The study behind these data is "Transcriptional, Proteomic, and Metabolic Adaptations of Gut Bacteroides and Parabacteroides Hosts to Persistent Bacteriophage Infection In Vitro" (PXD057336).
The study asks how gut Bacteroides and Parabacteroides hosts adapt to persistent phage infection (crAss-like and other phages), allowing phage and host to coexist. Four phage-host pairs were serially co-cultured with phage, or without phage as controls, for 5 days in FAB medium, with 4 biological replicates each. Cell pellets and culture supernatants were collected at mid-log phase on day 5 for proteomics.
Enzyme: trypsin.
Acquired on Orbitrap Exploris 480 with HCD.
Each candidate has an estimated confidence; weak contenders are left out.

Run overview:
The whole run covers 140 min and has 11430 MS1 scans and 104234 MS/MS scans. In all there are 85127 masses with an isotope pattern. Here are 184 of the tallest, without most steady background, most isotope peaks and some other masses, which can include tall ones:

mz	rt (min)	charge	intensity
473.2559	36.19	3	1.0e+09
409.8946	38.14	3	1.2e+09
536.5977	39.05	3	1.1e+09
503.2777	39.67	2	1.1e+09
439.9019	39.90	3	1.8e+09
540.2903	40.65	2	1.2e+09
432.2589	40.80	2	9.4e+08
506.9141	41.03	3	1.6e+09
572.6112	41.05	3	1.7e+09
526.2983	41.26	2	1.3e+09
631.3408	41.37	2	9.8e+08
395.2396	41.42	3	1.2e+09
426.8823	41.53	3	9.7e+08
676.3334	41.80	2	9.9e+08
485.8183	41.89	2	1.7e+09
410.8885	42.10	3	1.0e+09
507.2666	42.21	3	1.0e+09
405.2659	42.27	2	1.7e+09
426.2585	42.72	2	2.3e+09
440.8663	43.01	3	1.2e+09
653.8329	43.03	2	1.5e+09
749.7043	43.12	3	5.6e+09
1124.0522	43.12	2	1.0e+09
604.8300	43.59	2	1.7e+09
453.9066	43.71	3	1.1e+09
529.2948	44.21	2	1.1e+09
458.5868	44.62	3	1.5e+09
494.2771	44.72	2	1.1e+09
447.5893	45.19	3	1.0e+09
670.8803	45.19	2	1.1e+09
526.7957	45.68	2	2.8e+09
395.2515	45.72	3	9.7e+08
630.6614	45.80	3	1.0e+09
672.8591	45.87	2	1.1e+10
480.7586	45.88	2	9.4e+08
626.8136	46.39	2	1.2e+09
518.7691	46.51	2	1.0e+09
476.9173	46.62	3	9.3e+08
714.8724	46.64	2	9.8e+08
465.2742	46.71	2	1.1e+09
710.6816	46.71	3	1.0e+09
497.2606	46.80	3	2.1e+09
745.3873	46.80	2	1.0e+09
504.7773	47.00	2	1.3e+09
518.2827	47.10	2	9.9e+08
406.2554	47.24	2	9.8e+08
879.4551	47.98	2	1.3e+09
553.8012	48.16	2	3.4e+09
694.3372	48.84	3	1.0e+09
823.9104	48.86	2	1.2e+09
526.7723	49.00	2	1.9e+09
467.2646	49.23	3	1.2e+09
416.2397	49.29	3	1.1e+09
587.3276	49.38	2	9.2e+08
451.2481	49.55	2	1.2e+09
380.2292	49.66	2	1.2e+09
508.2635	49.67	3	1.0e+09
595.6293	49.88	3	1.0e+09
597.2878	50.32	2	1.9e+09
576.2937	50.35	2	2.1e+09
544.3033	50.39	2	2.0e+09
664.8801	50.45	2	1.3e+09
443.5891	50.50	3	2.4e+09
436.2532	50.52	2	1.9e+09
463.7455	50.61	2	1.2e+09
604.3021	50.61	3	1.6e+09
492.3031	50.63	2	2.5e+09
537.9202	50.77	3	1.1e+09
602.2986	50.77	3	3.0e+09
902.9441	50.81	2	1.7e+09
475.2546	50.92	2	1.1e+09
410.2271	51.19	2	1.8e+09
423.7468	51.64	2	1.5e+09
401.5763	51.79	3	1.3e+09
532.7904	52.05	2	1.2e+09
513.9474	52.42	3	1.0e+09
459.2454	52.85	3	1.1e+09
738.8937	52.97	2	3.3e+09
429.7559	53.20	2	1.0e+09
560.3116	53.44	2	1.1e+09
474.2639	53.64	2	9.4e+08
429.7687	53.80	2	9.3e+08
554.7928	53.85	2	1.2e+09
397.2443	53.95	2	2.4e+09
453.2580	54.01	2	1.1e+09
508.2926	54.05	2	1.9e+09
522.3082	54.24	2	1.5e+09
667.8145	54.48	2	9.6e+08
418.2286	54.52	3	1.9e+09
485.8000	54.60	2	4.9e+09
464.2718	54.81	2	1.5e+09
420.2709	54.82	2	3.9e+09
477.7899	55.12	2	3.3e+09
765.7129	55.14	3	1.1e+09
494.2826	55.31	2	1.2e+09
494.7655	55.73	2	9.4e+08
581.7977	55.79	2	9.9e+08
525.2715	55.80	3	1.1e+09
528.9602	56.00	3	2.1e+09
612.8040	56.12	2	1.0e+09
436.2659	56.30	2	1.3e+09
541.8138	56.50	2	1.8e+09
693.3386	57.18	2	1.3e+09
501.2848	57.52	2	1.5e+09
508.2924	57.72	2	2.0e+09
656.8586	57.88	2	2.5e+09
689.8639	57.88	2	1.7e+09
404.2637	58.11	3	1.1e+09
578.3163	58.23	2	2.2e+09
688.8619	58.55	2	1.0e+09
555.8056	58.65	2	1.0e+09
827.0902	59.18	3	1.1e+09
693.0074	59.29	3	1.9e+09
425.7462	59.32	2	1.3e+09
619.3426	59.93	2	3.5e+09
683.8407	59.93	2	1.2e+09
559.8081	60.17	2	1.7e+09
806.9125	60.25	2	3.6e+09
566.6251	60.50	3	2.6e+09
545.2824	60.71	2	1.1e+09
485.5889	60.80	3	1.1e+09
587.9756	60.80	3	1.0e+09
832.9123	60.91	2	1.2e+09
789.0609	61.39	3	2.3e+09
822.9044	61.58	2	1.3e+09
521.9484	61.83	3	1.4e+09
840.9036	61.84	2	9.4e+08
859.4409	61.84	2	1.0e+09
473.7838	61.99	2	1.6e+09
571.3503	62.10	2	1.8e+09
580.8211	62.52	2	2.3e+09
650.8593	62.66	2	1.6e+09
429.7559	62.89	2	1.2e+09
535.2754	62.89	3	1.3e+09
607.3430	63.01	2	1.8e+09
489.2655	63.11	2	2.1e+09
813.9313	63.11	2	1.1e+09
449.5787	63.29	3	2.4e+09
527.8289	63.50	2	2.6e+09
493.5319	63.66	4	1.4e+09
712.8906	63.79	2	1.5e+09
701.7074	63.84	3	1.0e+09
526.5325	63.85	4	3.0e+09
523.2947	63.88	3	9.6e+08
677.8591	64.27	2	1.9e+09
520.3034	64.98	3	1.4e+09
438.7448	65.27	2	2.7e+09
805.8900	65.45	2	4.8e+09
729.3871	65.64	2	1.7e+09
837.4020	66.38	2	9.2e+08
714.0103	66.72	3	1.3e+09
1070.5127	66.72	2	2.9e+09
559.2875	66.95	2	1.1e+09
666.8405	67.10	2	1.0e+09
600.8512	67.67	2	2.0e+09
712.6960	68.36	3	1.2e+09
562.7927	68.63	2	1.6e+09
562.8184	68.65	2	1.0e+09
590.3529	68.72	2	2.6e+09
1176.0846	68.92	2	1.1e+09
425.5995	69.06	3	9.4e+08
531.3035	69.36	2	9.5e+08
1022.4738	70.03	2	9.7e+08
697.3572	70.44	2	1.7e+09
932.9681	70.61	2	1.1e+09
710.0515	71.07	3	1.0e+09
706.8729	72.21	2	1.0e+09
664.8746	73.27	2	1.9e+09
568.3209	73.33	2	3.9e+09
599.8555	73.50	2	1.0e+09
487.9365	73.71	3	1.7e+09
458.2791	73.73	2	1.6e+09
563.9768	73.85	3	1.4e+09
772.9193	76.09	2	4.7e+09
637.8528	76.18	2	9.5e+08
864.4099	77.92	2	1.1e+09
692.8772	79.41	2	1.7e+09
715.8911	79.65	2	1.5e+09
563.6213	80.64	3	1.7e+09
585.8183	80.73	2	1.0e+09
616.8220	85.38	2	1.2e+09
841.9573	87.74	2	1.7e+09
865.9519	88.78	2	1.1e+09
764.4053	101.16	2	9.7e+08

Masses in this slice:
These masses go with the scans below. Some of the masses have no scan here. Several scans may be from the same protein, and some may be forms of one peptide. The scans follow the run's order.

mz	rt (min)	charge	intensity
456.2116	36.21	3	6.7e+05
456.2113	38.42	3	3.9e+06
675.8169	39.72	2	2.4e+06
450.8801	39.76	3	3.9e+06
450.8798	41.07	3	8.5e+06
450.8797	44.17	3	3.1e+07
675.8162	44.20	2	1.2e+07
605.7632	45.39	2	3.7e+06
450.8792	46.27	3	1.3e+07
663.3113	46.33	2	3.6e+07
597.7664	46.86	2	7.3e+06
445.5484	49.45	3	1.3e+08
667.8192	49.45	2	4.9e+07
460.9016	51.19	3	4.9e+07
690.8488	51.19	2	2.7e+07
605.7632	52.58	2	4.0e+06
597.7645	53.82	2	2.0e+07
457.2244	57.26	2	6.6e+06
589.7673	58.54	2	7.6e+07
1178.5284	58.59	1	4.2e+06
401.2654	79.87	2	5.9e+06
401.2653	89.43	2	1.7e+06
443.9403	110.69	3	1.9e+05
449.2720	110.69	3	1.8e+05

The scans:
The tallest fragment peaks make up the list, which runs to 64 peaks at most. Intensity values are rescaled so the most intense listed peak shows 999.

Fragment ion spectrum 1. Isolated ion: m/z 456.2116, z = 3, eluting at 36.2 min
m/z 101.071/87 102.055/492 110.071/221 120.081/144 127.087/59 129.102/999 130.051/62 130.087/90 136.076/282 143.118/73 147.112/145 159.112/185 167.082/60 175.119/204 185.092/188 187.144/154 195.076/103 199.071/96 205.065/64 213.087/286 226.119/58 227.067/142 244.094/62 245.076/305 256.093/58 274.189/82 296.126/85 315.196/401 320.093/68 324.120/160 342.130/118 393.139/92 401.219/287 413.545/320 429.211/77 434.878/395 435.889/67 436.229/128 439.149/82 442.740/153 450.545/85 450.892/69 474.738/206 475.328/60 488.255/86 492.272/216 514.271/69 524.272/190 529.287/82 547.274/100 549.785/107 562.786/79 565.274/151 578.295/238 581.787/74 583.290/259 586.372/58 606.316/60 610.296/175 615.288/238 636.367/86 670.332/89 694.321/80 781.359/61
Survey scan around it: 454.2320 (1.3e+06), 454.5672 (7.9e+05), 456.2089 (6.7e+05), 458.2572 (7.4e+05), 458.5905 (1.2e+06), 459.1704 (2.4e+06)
Ranking:
* M(ox)GDVM(ox)GDLQGRR, 0.99
Fragment annotation:
101.071  imm(Q)
175.119  y1
205.065  b2
256.093  b3-CH4SO
315.196  y5^2
320.093  b3
401.219  y7^2
434.878  precursor-CH4SO^3
442.740  y8-CH4SO^2
474.738  y8^2
492.272  y9-CH4SO^2
524.272  y9^2
549.785  y10-CH4SO^2
578.295  y11-CH4SO^2
581.787  y10^2
610.296  y11^2

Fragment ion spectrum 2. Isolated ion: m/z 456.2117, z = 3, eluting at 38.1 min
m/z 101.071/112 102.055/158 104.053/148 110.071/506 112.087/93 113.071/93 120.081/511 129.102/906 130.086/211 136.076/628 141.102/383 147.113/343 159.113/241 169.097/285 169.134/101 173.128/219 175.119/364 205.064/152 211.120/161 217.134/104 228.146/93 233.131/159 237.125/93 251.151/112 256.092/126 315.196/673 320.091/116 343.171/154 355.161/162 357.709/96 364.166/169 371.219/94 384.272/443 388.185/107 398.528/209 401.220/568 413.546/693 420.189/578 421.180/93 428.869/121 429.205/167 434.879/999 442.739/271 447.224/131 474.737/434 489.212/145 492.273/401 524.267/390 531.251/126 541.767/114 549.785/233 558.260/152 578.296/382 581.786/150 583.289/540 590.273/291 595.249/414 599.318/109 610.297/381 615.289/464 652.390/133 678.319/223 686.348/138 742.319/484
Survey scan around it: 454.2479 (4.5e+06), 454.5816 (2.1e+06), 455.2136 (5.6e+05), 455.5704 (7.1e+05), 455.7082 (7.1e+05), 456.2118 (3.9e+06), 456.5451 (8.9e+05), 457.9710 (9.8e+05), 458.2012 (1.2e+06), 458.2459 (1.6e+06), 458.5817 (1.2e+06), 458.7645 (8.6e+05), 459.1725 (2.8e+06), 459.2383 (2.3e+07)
Same precursor as scan 1, but 2 min later. Recurring here: scan 1's b3, y1, y5^2, y7^2, y8^2, y9^2, y10^2 and y11^2.
Ranking:
* M(ox)GDVM(ox)GDLQGRR, 0.99
Fragment annotation:
101.071  imm(Q)
104.053  imm(M)
112.087  imm(R-NH3)
175.119  y1
205.064  b2
256.092  b3-CH4SO
315.196  y5^2
320.091  b3
355.161  b4-CH4SO
371.219  y3-NH3
401.220  y7^2
434.879  precursor-CH4SO^3
442.739  y8-CH4SO^2
474.737  y8^2
492.273  y9-CH4SO^2
524.267  y9^2
549.785  y10-CH4SO^2
578.296  y11-CH4SO^2
581.786  y10^2
610.297  y11^2

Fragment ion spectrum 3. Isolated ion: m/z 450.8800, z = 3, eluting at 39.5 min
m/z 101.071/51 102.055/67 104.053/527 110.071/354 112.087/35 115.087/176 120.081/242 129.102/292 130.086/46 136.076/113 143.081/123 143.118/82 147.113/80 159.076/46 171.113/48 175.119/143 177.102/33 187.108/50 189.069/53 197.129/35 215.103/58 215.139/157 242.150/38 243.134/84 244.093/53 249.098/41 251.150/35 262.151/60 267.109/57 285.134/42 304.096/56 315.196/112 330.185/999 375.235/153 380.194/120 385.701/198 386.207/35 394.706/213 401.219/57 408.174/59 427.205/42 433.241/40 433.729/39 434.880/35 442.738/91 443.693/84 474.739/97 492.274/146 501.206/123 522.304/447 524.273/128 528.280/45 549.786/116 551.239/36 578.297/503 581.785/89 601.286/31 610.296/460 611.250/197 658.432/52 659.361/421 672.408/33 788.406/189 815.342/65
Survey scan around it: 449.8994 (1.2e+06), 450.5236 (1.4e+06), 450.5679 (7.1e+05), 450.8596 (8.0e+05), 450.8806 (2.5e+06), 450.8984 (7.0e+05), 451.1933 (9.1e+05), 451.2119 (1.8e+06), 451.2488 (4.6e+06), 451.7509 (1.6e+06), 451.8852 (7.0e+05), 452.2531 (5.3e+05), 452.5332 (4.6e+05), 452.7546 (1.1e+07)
Against scan 1, this peptide measures about 15.99 Da lighter. The peaks in common include that scan's y1, y5^2, y7^2, y8^2, y9^2, y10^2 and y11^2. Moved by the same mass: scan 1's b2 to 189.069, b3 to 304.096.
Ranking:
* MGDVM(ox)GDLQGRR, 0.99
Fragment annotation:
101.071  imm(Q)
104.053  imm(M)
112.087  imm(R-NH3)
175.119  y1
189.069  b2
304.096  b3
315.196  y5^2
401.219  y7^2
442.738  y8-CH4SO^2
474.739  y8^2
492.274  y9-CH4SO^2
524.273  y9^2
549.786  y10-CH4SO^2
578.297  y11-CH4SO^2
581.785  y10^2
601.286  y11-H2O^2
610.296  y11^2
Apparently also in the isolation window: IEHFISR, charge 2, m/z 451.25; its peaks: b2 243.134, y2 262.151, y3 375.235, b3 380.194, y4 522.304, y5 659.361, y6 788.406

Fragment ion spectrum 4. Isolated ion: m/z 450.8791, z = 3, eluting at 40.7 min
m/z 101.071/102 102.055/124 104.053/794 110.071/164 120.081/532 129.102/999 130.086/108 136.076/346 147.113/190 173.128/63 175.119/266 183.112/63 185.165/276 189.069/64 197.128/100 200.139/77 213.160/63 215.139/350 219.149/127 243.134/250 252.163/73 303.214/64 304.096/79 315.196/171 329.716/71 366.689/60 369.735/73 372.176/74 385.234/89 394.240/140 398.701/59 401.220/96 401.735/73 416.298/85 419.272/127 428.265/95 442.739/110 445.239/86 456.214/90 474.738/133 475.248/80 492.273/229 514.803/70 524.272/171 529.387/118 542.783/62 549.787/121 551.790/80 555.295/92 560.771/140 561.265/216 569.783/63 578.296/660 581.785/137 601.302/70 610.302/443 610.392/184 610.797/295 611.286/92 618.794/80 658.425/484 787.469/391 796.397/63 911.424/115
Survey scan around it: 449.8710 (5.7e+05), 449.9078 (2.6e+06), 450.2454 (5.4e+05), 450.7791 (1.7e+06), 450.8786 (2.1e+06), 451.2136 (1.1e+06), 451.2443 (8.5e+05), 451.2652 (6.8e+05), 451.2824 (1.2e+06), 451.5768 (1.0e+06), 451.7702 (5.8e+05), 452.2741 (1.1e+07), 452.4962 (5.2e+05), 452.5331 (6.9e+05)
Same precursor as scan 3. Recurring here: that scan's b2, b3, y1, y5^2, y7^2, y8^2, y9^2 and y10^2.
Ranking:
* MGDVM(ox)GDLQGRR, 0.99
Fragment annotation:
101.071  imm(Q)
104.053  imm(M)
175.119  y1
189.069  b2
304.096  b3
315.196  y5^2
401.220  y7^2
442.739  y8-CH4SO^2
474.738  y8^2
492.273  y9-CH4SO^2
524.272  y9^2
549.787  y10-CH4SO^2
581.785  y10^2

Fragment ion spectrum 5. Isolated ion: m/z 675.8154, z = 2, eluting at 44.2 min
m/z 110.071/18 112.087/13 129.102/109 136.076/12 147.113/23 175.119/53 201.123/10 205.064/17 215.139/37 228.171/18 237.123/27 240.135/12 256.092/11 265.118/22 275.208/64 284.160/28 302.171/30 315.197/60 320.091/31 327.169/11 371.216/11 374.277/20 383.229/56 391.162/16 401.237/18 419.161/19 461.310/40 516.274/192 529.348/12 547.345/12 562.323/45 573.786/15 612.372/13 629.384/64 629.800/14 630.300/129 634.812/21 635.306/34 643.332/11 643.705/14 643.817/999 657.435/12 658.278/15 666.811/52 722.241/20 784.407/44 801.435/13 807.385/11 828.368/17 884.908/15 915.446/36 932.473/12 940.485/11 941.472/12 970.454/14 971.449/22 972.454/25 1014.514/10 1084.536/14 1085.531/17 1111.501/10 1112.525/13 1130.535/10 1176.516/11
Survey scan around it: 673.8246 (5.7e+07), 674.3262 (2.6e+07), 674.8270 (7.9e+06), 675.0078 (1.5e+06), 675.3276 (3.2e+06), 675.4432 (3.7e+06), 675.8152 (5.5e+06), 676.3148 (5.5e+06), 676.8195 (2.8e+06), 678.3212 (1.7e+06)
Compared with scan 1, this peptide measures about 16.00 Da lighter. The peaks in common include that scan's b2, b3 and y1. Shifted by that mass, divided by the ion's charge: that scan's y9^2 to 516.274, y10^2 to 573.786.
Ranking:
* M(ox)GDVMGDLQGRR, 0.99
Fragment annotation:
112.087  imm(R-NH3)
175.119  y1
205.064  b2
256.092  b3-CH4SO
320.091  b3
371.216  y3-NH3
391.162  a4
419.161  b4
516.274  y9^2
573.786  y10^2
629.384  y5
643.817  precursor-CH4SO^2
666.811  precursor-H2O^2
722.241  b7
784.407  y7-NH3
801.435  y7
915.446  y8-NH3
932.473  y8
1014.514  y9-NH3
1176.516  b11

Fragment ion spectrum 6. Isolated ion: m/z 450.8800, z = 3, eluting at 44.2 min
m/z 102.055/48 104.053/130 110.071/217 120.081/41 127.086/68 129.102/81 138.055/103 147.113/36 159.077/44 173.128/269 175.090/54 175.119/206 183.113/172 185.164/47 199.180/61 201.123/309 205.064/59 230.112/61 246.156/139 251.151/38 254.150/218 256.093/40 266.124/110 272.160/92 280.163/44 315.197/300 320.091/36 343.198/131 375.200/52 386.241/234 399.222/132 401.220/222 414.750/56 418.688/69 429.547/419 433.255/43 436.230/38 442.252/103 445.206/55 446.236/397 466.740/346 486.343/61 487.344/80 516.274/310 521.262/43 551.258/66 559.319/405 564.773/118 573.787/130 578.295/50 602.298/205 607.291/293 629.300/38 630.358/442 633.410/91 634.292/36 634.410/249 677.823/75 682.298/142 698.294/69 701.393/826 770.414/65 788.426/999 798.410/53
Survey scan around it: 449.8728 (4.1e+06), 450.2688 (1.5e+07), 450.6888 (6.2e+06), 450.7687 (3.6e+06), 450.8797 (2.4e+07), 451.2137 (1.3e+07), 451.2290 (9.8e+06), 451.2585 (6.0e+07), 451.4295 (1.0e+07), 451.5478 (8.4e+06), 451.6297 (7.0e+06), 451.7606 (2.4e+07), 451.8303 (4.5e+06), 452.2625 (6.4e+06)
The same precursor as scan 3, but 5 min later. A modification may sit on another residue here, which would move the fragments between the two sites. Shared peaks include that scan's y1, y5^2 and y7^2.
Ranking:
* M(ox)GDVMGDLQGRR, 0.99
Fragment annotation:
104.053  imm(M)
175.119  y1
205.064  b2
256.093  b3-CH4SO
315.197  y5^2
320.091  b3
401.220  y7^2
429.547  precursor-CH4SO^3
445.206  precursor-NH3^3
466.740  y8^2
516.274  y9^2
573.787  y10^2
602.298  y11^2
Apparently also in the isolation window: ISAAIAEAR, charge 2, m/z 451.26; its peaks: b2 201.123, y2 246.156, b3 272.160, b4 343.198, y3 375.200, y4 446.236, y5 559.319, y6 630.358, y7 701.393, y8 788.426

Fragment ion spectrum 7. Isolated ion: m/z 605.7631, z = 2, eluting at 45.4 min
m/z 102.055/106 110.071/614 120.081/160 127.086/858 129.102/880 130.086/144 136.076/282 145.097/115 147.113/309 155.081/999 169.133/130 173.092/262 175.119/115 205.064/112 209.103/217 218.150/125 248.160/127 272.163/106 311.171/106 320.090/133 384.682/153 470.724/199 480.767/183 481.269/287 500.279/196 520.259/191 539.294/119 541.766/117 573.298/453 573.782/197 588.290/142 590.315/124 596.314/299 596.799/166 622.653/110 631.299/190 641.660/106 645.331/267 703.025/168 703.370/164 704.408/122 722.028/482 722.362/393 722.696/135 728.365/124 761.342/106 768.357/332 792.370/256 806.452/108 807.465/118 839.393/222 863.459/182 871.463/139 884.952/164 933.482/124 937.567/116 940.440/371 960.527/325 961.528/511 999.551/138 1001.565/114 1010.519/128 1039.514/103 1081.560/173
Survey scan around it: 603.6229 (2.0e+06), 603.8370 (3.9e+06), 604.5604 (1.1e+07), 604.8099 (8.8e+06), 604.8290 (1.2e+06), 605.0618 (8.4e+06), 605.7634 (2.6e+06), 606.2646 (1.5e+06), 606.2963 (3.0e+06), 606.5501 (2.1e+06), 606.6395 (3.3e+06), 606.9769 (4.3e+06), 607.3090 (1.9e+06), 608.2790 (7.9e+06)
Against scan 5, the neutral mass is about 140.10 Da lighter. The peaks in common include that scan's b2, b3 and y1. Shifted by that mass: that scan's y8 to 792.370 (y7 here).
Ranking:
* M(ox)GDVM(ox)GDLQGR, 0.90
Fragment annotation:
175.119  y1
205.064  b2
320.090  b3
645.331  y6
728.365  y7-CH4SO
792.370  y7

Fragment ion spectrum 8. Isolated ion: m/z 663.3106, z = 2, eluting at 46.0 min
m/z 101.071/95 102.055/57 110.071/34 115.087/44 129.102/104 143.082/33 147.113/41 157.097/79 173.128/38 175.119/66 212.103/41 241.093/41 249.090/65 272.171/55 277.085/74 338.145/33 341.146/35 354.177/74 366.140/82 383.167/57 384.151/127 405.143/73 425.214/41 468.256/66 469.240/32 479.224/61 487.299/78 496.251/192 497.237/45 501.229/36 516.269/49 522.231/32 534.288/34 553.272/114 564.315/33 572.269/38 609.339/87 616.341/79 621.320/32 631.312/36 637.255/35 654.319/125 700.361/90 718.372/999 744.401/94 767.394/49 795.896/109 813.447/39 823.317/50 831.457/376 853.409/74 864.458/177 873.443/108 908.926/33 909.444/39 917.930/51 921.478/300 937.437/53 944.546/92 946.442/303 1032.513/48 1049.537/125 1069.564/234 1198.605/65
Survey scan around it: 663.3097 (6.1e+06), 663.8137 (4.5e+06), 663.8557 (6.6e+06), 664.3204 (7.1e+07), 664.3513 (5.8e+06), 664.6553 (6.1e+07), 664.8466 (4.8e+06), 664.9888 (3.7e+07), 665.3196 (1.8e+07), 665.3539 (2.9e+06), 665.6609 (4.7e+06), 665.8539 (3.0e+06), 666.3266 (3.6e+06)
Ranking:
* M(ox)EQGPLTGSYAR, 0.99
Fragment annotation:
101.071  imm(Q)
102.055  imm(E)
175.119  y1
249.090  a2
277.085  b2
341.146  b3-CH4SO
405.143  b3
479.224  y4-NH3
496.251  y4
516.269  y10-H2O^2
553.272  y5
631.312  precursor-CH4SO^2
654.319  y6
853.409  b9-CH4SO
864.458  y8
921.478  y9
1032.513  y10-NH3
1049.537  y10

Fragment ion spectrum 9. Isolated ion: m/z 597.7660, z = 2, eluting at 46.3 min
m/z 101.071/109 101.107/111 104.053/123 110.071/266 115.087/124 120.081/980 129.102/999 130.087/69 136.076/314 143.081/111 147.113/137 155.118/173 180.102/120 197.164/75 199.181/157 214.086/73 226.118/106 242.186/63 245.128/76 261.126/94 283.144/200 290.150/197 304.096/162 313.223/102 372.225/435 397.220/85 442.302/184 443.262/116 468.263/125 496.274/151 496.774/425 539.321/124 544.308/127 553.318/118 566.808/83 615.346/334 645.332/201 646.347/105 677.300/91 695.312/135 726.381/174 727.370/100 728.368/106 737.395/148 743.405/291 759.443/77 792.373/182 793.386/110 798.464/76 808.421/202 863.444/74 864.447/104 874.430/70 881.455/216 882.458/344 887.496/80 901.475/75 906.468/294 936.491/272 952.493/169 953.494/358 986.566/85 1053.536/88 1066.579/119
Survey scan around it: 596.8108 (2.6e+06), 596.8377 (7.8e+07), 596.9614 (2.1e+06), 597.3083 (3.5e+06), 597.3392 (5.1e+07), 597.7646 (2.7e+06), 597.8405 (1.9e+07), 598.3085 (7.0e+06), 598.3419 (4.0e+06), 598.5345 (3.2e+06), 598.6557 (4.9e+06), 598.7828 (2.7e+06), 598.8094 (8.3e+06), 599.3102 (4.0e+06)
Against scan 7, the neutral mass is about 15.99 Da lighter. The peaks in common include scan 7's y6 and y7. Moved by the same mass: that scan's b3 to 304.096.
Ranking:
* MGDVM(ox)GDLQGR, 0.90
Fragment annotation:
101.071  imm(Q)
104.053  imm(M)
304.096  b3
645.332  y6
728.368  y7-CH4SO
792.373  y7
Apparently also in the isolation window: AAFYQATAPQK, charge 2, m/z 598.31; its peaks: b2 143.081, y1 147.113, b3 290.150, y3 372.225, y4 443.262, y5 544.308, y6 615.346, y7 743.405, y8 906.468, y9 1053.536

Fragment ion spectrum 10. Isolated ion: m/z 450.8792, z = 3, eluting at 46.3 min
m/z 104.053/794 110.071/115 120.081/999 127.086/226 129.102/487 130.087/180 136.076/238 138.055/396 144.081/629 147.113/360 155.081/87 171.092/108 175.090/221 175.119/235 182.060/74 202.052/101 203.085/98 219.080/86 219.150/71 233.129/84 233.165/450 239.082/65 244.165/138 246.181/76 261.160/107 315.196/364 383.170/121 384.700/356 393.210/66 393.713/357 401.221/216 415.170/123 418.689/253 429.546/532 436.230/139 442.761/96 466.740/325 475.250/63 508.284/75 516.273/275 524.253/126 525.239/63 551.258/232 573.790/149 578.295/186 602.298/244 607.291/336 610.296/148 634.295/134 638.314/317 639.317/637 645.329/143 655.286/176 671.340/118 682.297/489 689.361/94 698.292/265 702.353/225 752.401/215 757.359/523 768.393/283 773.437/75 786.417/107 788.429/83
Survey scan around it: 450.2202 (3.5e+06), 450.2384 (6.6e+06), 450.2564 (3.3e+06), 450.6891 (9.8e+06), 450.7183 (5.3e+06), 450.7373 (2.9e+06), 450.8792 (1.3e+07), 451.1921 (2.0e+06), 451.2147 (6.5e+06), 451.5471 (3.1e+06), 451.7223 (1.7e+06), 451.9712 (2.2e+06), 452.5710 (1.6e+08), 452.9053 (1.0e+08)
Same precursor as scan 4, but 6 min later. A modification may sit on another residue here, which would move the fragments between the two sites. Shared peaks include scan 4's y1, y5^2 and y7^2.
Ranking:
* M(ox)GDVMGDLQGRR, 0.99
Fragment annotation:
104.053  imm(M)
175.119  y1
315.196  y5^2
401.221  y7^2
429.546  precursor-CH4SO^3
466.740  y8^2
516.273  y9^2
573.790  y10^2
602.298  y11^2

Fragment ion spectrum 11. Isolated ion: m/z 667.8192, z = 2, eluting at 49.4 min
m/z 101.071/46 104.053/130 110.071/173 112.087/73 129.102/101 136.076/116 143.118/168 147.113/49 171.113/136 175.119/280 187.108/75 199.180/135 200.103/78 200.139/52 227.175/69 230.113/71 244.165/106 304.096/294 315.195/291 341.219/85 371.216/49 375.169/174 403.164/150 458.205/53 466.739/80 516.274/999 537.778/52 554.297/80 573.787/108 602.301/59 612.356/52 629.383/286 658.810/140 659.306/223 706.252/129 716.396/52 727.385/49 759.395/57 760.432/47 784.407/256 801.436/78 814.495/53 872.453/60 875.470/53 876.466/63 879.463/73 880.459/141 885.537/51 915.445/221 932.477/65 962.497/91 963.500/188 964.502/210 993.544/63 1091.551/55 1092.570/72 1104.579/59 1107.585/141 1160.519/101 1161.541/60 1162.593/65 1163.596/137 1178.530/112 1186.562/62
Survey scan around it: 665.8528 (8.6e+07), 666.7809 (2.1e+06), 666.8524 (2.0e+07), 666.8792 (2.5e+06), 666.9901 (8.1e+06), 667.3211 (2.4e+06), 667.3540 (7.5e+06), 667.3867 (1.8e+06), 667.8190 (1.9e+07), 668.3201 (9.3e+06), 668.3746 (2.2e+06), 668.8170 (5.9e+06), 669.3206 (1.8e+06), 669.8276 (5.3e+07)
Against scan 4, the neutral mass is about 15.99 Da lighter. The peaks in common include that scan's b3 and y1. Shifted by that mass, divided by the ion's charge: scan 4's y8^2 to 466.739, y9^2 to 516.274, y10^2 to 573.787.
Ranking:
* MGDVMGDLQGRR, 0.99
Fragment annotation:
101.071  imm(Q)
104.053  imm(M)
112.087  imm(R-NH3)
175.119  y1
304.096  b3
371.216  y3-NH3
375.169  a4
403.164  b4
466.739  y8^2
516.274  y9^2
573.787  y10^2
602.301  y11^2
612.356  y5-NH3
629.383  y5
658.810  precursor-H2O^2
659.306  precursor-NH3^2
706.252  b7
727.385  y6-NH3
784.407  y7-NH3
801.436  y7
915.445  y8-NH3
932.477  y8
1160.519  b11
1186.562  y11-NH3

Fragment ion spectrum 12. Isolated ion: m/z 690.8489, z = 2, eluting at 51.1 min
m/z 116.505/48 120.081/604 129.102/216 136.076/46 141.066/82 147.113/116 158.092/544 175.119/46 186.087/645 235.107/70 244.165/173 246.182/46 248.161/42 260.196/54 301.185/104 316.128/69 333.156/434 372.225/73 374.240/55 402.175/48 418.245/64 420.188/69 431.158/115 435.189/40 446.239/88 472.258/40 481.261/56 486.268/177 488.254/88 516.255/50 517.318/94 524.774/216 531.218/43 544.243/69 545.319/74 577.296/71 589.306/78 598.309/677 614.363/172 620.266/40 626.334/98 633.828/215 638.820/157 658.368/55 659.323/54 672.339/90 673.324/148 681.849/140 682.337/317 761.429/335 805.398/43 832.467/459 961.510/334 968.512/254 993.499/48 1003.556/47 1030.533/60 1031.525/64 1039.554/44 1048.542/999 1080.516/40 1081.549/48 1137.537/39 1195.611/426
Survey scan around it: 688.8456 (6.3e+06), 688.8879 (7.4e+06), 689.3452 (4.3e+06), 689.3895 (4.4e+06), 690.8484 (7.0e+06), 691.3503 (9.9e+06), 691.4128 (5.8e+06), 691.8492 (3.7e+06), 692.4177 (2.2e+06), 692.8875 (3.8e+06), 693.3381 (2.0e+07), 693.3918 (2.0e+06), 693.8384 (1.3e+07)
Ranking:
* NAFSEAFKNAGPK, 0.99
Fragment annotation:
120.081  imm(F)
129.102  y1-H2O
147.113  y1
158.092  a2
186.087  b2
235.107  internal FS
244.165  y2
301.185  y3
316.128  b3-NH3
333.156  b3
372.225  y4
402.175  b4-H2O
420.188  b4
435.189  internal AFSE
472.258  y9-H2O^2
481.261  y9^2
486.268  y5
524.774  y10^2
531.218  b5-H2O
589.306  y11-H2O^2
598.309  y11^2
614.363  y6
620.266  b6
633.828  y12^2
681.849  precursor-H2O^2
682.337  precursor-NH3^2
761.429  y7
832.467  y8
961.510  y9
1030.533  y10-H2O
1031.525  y10-NH3
1048.542  y10
1080.516  b10
1137.537  b11
1195.611  y11

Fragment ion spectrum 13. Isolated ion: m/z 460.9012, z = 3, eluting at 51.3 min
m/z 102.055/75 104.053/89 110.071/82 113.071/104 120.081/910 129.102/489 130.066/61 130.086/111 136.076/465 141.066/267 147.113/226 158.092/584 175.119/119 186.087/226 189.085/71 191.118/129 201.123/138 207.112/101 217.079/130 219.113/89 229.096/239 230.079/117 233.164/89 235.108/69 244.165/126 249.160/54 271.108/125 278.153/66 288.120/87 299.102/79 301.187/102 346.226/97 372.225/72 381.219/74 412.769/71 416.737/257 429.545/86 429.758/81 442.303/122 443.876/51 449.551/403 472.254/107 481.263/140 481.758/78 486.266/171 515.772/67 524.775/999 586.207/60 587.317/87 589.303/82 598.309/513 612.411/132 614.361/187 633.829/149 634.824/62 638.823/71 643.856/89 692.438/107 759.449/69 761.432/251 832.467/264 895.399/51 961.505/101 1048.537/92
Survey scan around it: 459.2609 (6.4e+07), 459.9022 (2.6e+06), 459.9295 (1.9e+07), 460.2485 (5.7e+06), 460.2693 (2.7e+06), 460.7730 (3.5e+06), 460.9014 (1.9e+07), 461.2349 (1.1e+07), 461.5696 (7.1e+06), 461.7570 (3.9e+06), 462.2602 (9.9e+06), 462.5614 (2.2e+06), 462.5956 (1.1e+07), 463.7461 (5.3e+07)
The same neutral mass as scan 12, at another charge and at about the same time. The peaks in common include that scan's y7, y8, y9, y9^2, y10, y10^2, y11^2 and y12^2.
Ranking:
* NAFSEAFKNAGPK, 0.99
Fragment annotation:
102.055  imm(E)
120.081  imm(F)
129.102  y1-H2O
130.086  y1-NH3
147.113  y1
158.092  a2
186.087  b2
191.118  internal AF-CO
207.112  internal FS-CO
219.113  internal AF
235.108  internal FS
244.165  y2
288.120  internal SEA
301.187  y3
372.225  y4
381.219  y7^2
416.737  y8^2
472.254  y9-H2O^2
481.263  y9^2
486.266  y5
515.772  y10-H2O^2
524.775  y10^2
589.303  y11-H2O^2
598.309  y11^2
614.361  y6
633.829  y12^2
761.432  y7
832.467  y8
961.505  y9
1048.537  y10

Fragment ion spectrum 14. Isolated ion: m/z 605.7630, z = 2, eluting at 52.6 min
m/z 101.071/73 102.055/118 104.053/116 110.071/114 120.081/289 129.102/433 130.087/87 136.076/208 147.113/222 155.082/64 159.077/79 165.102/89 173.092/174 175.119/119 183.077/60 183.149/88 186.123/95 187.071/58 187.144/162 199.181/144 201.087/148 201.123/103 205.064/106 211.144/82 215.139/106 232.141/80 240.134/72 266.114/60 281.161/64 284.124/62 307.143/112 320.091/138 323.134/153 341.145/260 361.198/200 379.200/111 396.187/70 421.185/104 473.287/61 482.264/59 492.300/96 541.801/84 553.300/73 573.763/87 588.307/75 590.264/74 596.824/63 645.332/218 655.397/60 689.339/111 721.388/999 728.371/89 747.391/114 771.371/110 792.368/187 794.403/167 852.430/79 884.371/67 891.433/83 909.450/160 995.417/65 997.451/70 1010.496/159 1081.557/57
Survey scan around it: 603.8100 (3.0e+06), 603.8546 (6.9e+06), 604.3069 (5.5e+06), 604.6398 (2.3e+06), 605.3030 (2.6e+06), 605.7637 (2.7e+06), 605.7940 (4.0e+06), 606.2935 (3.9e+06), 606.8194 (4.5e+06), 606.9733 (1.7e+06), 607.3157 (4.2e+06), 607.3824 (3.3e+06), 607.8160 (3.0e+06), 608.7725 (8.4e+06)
The same precursor as scan 7, but 7 min later. Shared peaks include that scan's b2, b3, y1, y6 and y7.
Ranking:
* M(ox)GDVM(ox)GDLQGR, 0.90
Fragment annotation:
101.071  imm(Q)
104.053  imm(M)
175.119  y1
205.064  b2
232.141  y2
320.091  b3
473.287  y4
573.763  precursor-CH4SO^2
588.307  y5
645.332  y6
728.371  y7-CH4SO
792.368  y7
891.433  y8
Apparently also in the isolation window: EATGMPAATSFK, charge 2, m/z 605.79; its peaks: y1 147.113, b2 201.087, y4 482.264, y5 553.300, y7 721.388, y8 852.430, y9 909.450, y10 1010.496

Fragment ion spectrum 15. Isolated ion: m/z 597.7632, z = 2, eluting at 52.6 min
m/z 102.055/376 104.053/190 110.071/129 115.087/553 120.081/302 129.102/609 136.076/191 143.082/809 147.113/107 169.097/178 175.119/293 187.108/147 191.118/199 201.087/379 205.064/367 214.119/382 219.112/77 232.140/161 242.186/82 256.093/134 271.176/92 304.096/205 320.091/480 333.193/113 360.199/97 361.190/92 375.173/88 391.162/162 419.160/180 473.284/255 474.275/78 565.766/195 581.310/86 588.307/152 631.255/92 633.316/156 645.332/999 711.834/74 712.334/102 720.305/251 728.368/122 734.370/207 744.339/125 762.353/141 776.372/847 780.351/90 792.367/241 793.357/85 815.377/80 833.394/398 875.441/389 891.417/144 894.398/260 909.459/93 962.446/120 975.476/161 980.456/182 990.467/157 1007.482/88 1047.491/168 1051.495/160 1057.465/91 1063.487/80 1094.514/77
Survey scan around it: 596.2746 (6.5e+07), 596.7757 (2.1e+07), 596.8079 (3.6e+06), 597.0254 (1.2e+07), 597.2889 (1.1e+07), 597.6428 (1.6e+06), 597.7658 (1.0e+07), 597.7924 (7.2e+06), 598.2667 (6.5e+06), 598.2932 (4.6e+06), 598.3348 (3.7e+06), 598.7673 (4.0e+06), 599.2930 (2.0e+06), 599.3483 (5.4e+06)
Compared with scan 14, this peptide measures about 16.00 Da lighter. Recurring here: scan 14's b2, b3, y1, y2, y4, y5 and y6. Shifted by that mass: that scan's y7 to 776.372, y8 to 875.441.
Ranking:
* M(ox)GDVMGDLQGR, 0.99
Fragment annotation:
104.053  imm(M)
175.119  y1
205.064  b2
232.140  y2
256.093  b3-CH4SO
304.096  internal MGD
320.091  b3
360.199  y3
391.162  a4
419.160  b4
473.284  y4
565.766  precursor-CH4SO^2
588.307  y5
645.332  y6
776.372  y7
875.441  y8
990.467  y9
1047.491  y10
Apparently also in the isolation window: AAAFIKEDEEA, charge 2, m/z 597.29; its peaks: b2 143.082, b3 214.119, y6 720.305, y7 833.394, b9 975.476, y8 980.456, y9 1051.495

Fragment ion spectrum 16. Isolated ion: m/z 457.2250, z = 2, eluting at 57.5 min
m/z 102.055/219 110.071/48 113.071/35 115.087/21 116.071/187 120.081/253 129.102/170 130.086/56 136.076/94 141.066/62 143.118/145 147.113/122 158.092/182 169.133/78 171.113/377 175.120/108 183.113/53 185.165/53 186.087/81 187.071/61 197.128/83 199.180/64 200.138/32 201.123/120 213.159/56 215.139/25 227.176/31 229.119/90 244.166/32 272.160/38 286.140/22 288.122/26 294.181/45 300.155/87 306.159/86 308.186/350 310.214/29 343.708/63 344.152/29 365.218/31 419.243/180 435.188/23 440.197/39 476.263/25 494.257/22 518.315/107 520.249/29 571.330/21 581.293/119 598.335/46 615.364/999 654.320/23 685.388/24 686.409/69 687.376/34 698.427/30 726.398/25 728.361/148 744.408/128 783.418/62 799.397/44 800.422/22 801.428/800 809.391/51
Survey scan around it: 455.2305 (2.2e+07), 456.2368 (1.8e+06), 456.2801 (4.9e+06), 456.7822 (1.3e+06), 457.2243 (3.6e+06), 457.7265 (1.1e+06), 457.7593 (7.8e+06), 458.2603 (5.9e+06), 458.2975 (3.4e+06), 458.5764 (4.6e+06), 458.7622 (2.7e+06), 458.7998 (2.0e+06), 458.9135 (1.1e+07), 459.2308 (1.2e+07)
Against scan 13, this peptide measures about 467.25 Da lighter. The peaks in common include that scan's b2 and y1. Shifted by that mass: scan 13's y7 to 294.181 (y2 here), y8 to 365.218 (y3 here), y9 to 494.257 (y4 here), y10 to 581.293 (y5 here).
Ranking:
* NAFSEAFK, 0.99
Fragment annotation:
102.055  imm(E)
120.081  imm(F)
129.102  y1-H2O
130.086  y1-NH3
147.113  y1
158.092  a2
186.087  b2
294.181  y2
365.218  y3
494.257  y4
581.293  y5
728.361  y6
799.397  y7
Apparently also in the isolation window: IGEPVLMR, charge 2, m/z 457.76; its peaks: b2 171.113, y1 175.120, b3 300.155, y2 306.159, y3 419.243, y4 518.315, y5 615.364, y6 744.408, y7 801.428

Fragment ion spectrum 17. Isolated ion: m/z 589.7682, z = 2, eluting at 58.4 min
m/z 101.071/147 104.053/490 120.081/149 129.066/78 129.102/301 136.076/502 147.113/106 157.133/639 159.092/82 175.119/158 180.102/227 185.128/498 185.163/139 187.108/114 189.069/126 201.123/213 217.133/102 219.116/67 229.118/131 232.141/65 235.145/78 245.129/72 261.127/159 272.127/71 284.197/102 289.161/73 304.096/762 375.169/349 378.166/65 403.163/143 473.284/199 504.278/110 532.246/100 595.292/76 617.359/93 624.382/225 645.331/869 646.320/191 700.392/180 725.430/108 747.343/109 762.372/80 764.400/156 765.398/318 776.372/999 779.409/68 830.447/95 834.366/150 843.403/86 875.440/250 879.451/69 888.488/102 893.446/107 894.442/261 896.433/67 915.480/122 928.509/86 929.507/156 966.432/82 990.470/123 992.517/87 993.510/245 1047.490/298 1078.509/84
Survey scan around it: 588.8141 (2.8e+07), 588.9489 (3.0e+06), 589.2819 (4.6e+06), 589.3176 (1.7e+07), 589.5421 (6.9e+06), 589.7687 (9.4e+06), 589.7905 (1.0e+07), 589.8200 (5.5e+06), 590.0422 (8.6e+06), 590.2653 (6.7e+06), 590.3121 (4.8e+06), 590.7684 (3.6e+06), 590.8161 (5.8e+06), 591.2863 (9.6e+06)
Compared with scan 15, this peptide measures about 15.99 Da lighter. The peaks in common include scan 15's y1, y2, y4, y6, y7, y8, y9 and y10. Moved by the same mass: that scan's b2 to 189.069, b3 to 304.096, b4 to 403.163.
Ranking:
* MGDVMGDLQGR, 0.99
Fragment annotation:
101.071  imm(Q)
104.053  imm(M)
175.119  y1
189.069  b2
232.141  y2
304.096  b3
375.169  a4
403.163  b4
473.284  y4
645.331  y6
776.372  y7
875.440  y8
990.470  y9
1047.490  y10

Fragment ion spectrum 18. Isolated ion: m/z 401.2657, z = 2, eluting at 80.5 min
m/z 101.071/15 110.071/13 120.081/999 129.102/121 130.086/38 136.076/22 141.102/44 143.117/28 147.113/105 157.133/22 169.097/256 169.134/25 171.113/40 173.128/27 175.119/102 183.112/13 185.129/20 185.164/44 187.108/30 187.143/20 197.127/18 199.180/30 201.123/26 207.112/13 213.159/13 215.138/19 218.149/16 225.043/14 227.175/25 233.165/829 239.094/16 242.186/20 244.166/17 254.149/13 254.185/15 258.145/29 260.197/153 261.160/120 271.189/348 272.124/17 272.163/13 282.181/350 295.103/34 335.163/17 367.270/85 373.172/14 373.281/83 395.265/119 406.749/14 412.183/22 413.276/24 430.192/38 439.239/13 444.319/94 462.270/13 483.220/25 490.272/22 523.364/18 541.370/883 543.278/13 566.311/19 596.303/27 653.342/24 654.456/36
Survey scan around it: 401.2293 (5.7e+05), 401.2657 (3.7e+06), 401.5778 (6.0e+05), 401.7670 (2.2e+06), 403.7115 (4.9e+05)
Ranking:
* FLPAILK, 0.95
Fragment annotation:
120.081  imm(F)
129.102  y1-H2O
130.086  y1-NH3
141.102  internal PA-CO
147.113  y1
157.133  internal AI-CO
169.097  internal PA
185.129  internal AI
199.180  internal IL-CO
227.175  internal IL
233.165  a2
242.186  y2-H2O
260.197  y2
261.160  b2
271.189  y5^2
282.181  internal LPA
373.281  y3
395.265  internal LPAI
444.319  y4
541.370  y5
654.456  y6

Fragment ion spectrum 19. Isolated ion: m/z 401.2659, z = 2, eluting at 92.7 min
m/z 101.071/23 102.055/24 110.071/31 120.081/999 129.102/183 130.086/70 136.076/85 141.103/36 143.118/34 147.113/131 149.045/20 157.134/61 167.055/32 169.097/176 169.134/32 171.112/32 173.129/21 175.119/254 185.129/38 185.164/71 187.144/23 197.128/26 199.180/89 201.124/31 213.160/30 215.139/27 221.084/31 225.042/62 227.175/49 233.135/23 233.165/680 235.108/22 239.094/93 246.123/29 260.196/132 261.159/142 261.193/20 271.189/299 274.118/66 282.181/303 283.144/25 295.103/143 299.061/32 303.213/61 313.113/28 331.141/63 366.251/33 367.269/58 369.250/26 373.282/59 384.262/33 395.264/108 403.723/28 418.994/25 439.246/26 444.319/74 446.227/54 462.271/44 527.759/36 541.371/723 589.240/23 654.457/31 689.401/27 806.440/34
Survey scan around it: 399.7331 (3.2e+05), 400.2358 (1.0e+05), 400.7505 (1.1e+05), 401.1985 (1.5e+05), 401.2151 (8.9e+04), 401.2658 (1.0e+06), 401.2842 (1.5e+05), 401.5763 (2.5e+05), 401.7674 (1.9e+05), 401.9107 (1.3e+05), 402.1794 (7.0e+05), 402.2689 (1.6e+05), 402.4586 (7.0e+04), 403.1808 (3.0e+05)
Same precursor as scan 18, but 12 min later. The peaks in common include scan 18's b2, y1, y2, y3, y4, y5, y5^2 and y6.
Ranking:
* FLPAILK, 0.95
Fragment annotation:
120.081  imm(F)
129.102  y1-H2O
130.086  y1-NH3
141.103  internal PA-CO
147.113  y1
157.134  internal AI-CO
169.097  internal PA
185.129  internal AI
199.180  internal IL-CO
227.175  internal IL
233.165  a2
260.196  y2
261.159  b2
271.189  y5^2
282.181  internal LPA
373.282  y3
395.264  internal LPAI
444.319  y4
541.371  y5
654.457  y6

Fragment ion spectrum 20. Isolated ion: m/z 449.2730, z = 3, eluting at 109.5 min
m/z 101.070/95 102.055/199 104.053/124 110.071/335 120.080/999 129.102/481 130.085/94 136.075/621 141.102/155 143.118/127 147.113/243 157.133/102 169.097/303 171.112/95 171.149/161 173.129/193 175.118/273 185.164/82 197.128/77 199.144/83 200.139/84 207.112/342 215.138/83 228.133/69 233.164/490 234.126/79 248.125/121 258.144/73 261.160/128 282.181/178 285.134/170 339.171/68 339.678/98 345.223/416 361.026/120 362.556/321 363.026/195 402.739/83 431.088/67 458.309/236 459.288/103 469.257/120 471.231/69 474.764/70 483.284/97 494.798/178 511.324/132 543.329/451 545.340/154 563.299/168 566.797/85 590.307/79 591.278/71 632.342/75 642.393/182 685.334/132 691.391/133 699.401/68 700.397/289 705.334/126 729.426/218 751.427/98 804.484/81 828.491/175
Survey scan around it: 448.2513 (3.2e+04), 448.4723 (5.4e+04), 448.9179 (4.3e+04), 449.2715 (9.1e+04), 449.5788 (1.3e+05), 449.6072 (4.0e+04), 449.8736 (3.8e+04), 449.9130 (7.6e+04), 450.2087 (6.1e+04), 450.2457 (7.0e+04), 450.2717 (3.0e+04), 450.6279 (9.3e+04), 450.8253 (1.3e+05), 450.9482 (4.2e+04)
Compared with scan 19, the neutral mass is about 544.28 Da heavier. Shared peaks include that scan's b2. Shifted by that mass, divided by the ion's charge: that scan's y1 to 691.391 (y6 here), y2 to 804.484 (y7 here), y5^2 to 543.329 (y10^2 here).
Ranking:
* FLPAILKGIM(ox)AR, 0.99
Fragment annotation:
104.053  imm(M)
120.080  imm(F)
175.118  y1
233.164  a2
261.160  b2
282.181  internal LPA
362.556  y10^3
402.739  y7^2
459.288  y8^2
494.798  y9^2
543.329  y10^2
563.299  y5
691.391  y6
804.484  y7
Apparently also in the isolation window: AYFHVSPSIGIR, charge 3, m/z 449.58; its peaks: y3 345.223, y4 458.309, y5 545.340, y6 642.393, b6 705.334, y7 729.426, y8 828.491

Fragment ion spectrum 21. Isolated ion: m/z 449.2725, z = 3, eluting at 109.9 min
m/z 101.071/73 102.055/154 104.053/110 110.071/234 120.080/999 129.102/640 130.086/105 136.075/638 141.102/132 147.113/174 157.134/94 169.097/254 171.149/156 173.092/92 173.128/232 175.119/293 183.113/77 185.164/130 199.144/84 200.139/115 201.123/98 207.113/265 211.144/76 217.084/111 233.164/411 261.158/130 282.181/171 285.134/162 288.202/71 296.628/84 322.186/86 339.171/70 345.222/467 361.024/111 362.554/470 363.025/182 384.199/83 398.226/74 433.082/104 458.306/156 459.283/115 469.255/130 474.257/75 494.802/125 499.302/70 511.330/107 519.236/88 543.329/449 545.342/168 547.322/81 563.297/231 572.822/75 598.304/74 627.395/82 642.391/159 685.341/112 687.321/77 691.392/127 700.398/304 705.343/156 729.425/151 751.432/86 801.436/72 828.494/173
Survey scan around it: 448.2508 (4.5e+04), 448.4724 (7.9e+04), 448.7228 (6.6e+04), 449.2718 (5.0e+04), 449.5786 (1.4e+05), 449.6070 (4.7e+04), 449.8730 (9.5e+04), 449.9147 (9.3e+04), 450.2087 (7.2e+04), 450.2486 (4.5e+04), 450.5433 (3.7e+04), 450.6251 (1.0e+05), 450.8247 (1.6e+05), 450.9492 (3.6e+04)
The same precursor as scan 20 and at about the same time. Shared peaks include scan 20's b2, y1, y5, y6, y8^2, y9^2, y10^2 and y10^3.
Ranking:
* FLPAILKGIM(ox)AR, 0.99
Fragment annotation:
104.053  imm(M)
120.080  imm(F)
175.119  y1
233.164  a2
261.158  b2
282.181  internal LPA
362.554  y10^3
459.283  y8^2
494.802  y9^2
499.302  y5-CH4SO
511.330  y10-CH4SO^2
543.329  y10^2
563.297  y5
627.395  y6-CH4SO
691.392  y6
Apparently also in the isolation window: AYFHVSPSIGIR, charge 3, m/z 449.58; its peaks: y2 288.202, y3 345.222, y4 458.306, b4 519.236, y5 545.342, y6 642.391, y7 729.425, y8 828.494

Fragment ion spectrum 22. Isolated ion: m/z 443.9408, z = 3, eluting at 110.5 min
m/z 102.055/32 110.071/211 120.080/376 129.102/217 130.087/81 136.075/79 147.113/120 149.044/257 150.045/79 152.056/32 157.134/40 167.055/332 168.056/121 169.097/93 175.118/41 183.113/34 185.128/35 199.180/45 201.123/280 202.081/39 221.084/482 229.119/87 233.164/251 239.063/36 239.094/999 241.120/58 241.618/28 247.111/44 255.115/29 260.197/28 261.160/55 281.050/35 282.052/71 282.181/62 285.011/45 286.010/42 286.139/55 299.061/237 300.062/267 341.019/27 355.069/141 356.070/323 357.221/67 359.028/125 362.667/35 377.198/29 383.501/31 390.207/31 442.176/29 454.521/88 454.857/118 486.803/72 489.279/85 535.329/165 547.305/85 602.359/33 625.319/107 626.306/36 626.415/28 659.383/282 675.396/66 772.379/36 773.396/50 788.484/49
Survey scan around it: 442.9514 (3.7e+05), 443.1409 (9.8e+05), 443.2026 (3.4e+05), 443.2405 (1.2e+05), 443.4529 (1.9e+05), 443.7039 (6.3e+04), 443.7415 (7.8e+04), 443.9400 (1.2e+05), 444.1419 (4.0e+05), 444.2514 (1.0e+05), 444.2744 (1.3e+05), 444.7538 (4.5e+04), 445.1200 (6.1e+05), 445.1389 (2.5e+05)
Against scan 21, this peptide measures about 16.00 Da lighter. The peaks in common include scan 21's b2 and y1. Shifted by that mass, divided by the ion's charge: scan 21's y5 to 547.305, y6 to 675.396, y9^2 to 486.803, y10^2 to 535.329, y10^3 to 357.221.
Ranking:
* FLPAILKGIMAR, 0.99
Fragment annotation:
120.080  imm(F)
175.118  y1
233.164  a2
261.160  b2
357.221  y10^3
377.198  y3
486.803  y9^2
535.329  y10^2
547.305  y5
675.396  y6
788.484  y7

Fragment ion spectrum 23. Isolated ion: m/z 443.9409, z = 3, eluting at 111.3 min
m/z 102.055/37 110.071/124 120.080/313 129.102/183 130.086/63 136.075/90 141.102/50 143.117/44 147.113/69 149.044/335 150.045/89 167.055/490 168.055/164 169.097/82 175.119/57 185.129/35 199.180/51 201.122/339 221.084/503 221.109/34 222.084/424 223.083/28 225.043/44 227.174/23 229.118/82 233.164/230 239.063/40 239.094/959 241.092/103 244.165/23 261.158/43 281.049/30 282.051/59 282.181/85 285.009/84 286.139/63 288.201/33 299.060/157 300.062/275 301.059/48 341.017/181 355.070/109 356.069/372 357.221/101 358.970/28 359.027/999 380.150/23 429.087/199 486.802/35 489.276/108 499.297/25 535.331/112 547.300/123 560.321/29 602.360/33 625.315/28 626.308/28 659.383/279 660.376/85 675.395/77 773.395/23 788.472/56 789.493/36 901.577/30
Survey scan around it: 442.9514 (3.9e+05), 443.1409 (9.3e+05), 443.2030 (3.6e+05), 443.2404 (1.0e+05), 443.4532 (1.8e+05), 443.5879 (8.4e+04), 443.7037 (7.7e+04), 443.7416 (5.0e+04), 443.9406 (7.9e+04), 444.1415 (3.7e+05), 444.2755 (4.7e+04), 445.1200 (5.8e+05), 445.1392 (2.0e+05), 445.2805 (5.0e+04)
Same precursor as scan 22. Recurring here: that scan's b2, y1, y5, y6, y7, y9^2, y10^2 and y10^3.
Ranking:
* FLPAILKGIMAR, 0.90
Fragment annotation:
120.080  imm(F)
175.119  y1
233.164  a2
261.158  b2
357.221  y10^3
486.802  y9^2
535.331  y10^2
547.300  y5
675.395  y6
788.472  y7

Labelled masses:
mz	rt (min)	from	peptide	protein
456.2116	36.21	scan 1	M(ox)GDVM(ox)GDLQGRR	Elongation factor G (A0A3E4KYX4)
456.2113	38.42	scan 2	M(ox)GDVM(ox)GDLQGRR	Elongation factor G (A0A3E4KYX4)
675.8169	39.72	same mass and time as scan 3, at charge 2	MGDVM(ox)GDLQGRR	Elongation factor G (A0A3E4KYX4)
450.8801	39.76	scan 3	MGDVM(ox)GDLQGRR	Elongation factor G (A0A3E4KYX4)
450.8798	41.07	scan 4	MGDVM(ox)GDLQGRR	Elongation factor G (A0A3E4KYX4)
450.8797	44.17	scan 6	M(ox)GDVMGDLQGRR	Elongation factor G (A0A3E4KYX4)
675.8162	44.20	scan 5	M(ox)GDVMGDLQGRR	Elongation factor G (A0A3E4KYX4)
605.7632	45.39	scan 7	M(ox)GDVM(ox)GDLQGR	Elongation factor G (A0A3E4KYX4)
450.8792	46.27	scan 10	M(ox)GDVMGDLQGRR	Elongation factor G (A0A3E4KYX4)
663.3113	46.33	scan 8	M(ox)EQGPLTGSYAR	Elongation factor G (A0A3E4KYX4)
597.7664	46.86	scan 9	MGDVM(ox)GDLQGR	Elongation factor G (A0A3E4KYX4)
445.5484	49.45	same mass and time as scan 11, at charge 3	MGDVMGDLQGRR	Elongation factor G (A0A3E4KYX4)
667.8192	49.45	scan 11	MGDVMGDLQGRR	Elongation factor G (A0A3E4KYX4)
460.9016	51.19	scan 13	NAFSEAFKNAGPK	Elongation factor G (A0A3E4KYX4)
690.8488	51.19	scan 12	NAFSEAFKNAGPK	Elongation factor G (A0A3E4KYX4)
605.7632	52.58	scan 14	M(ox)GDVM(ox)GDLQGR	Elongation factor G (A0A3E4KYX4)
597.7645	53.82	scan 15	M(ox)GDVMGDLQGR	Elongation factor G (A0A3E4KYX4)
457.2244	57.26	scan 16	NAFSEAFK	Elongation factor G (A0A3E4KYX4)
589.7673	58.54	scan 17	MGDVMGDLQGR	Elongation factor G (A0A3E4KYX4)
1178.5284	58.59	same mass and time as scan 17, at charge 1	MGDVMGDLQGR	Elongation factor G (A0A3E4KYX4)
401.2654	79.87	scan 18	FLPAILK	Elongation factor G (A0A3E4KYX4)
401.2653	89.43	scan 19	FLPAILK	Elongation factor G (A0A3E4KYX4)
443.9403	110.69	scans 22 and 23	FLPAILKGIMAR	Elongation factor G (A0A3E4KYX4)
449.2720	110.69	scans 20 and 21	FLPAILKGIM(ox)AR	Elongation factor G (A0A3E4KYX4)

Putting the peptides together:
- Scans 1, 2, 3, 4, 5, 6, 7, 8, 9, 10, 11, 12, 13, 14, 15, 16, 17, 18, 19, 20, 21, 22 and 23: 7 peptides of Elongation factor G (DWX27_15790, A0A3E4KYX4, Bacteroides intestinalis). These scans cover residues 558-581, 608-620 and 637-648 of its 718 residues.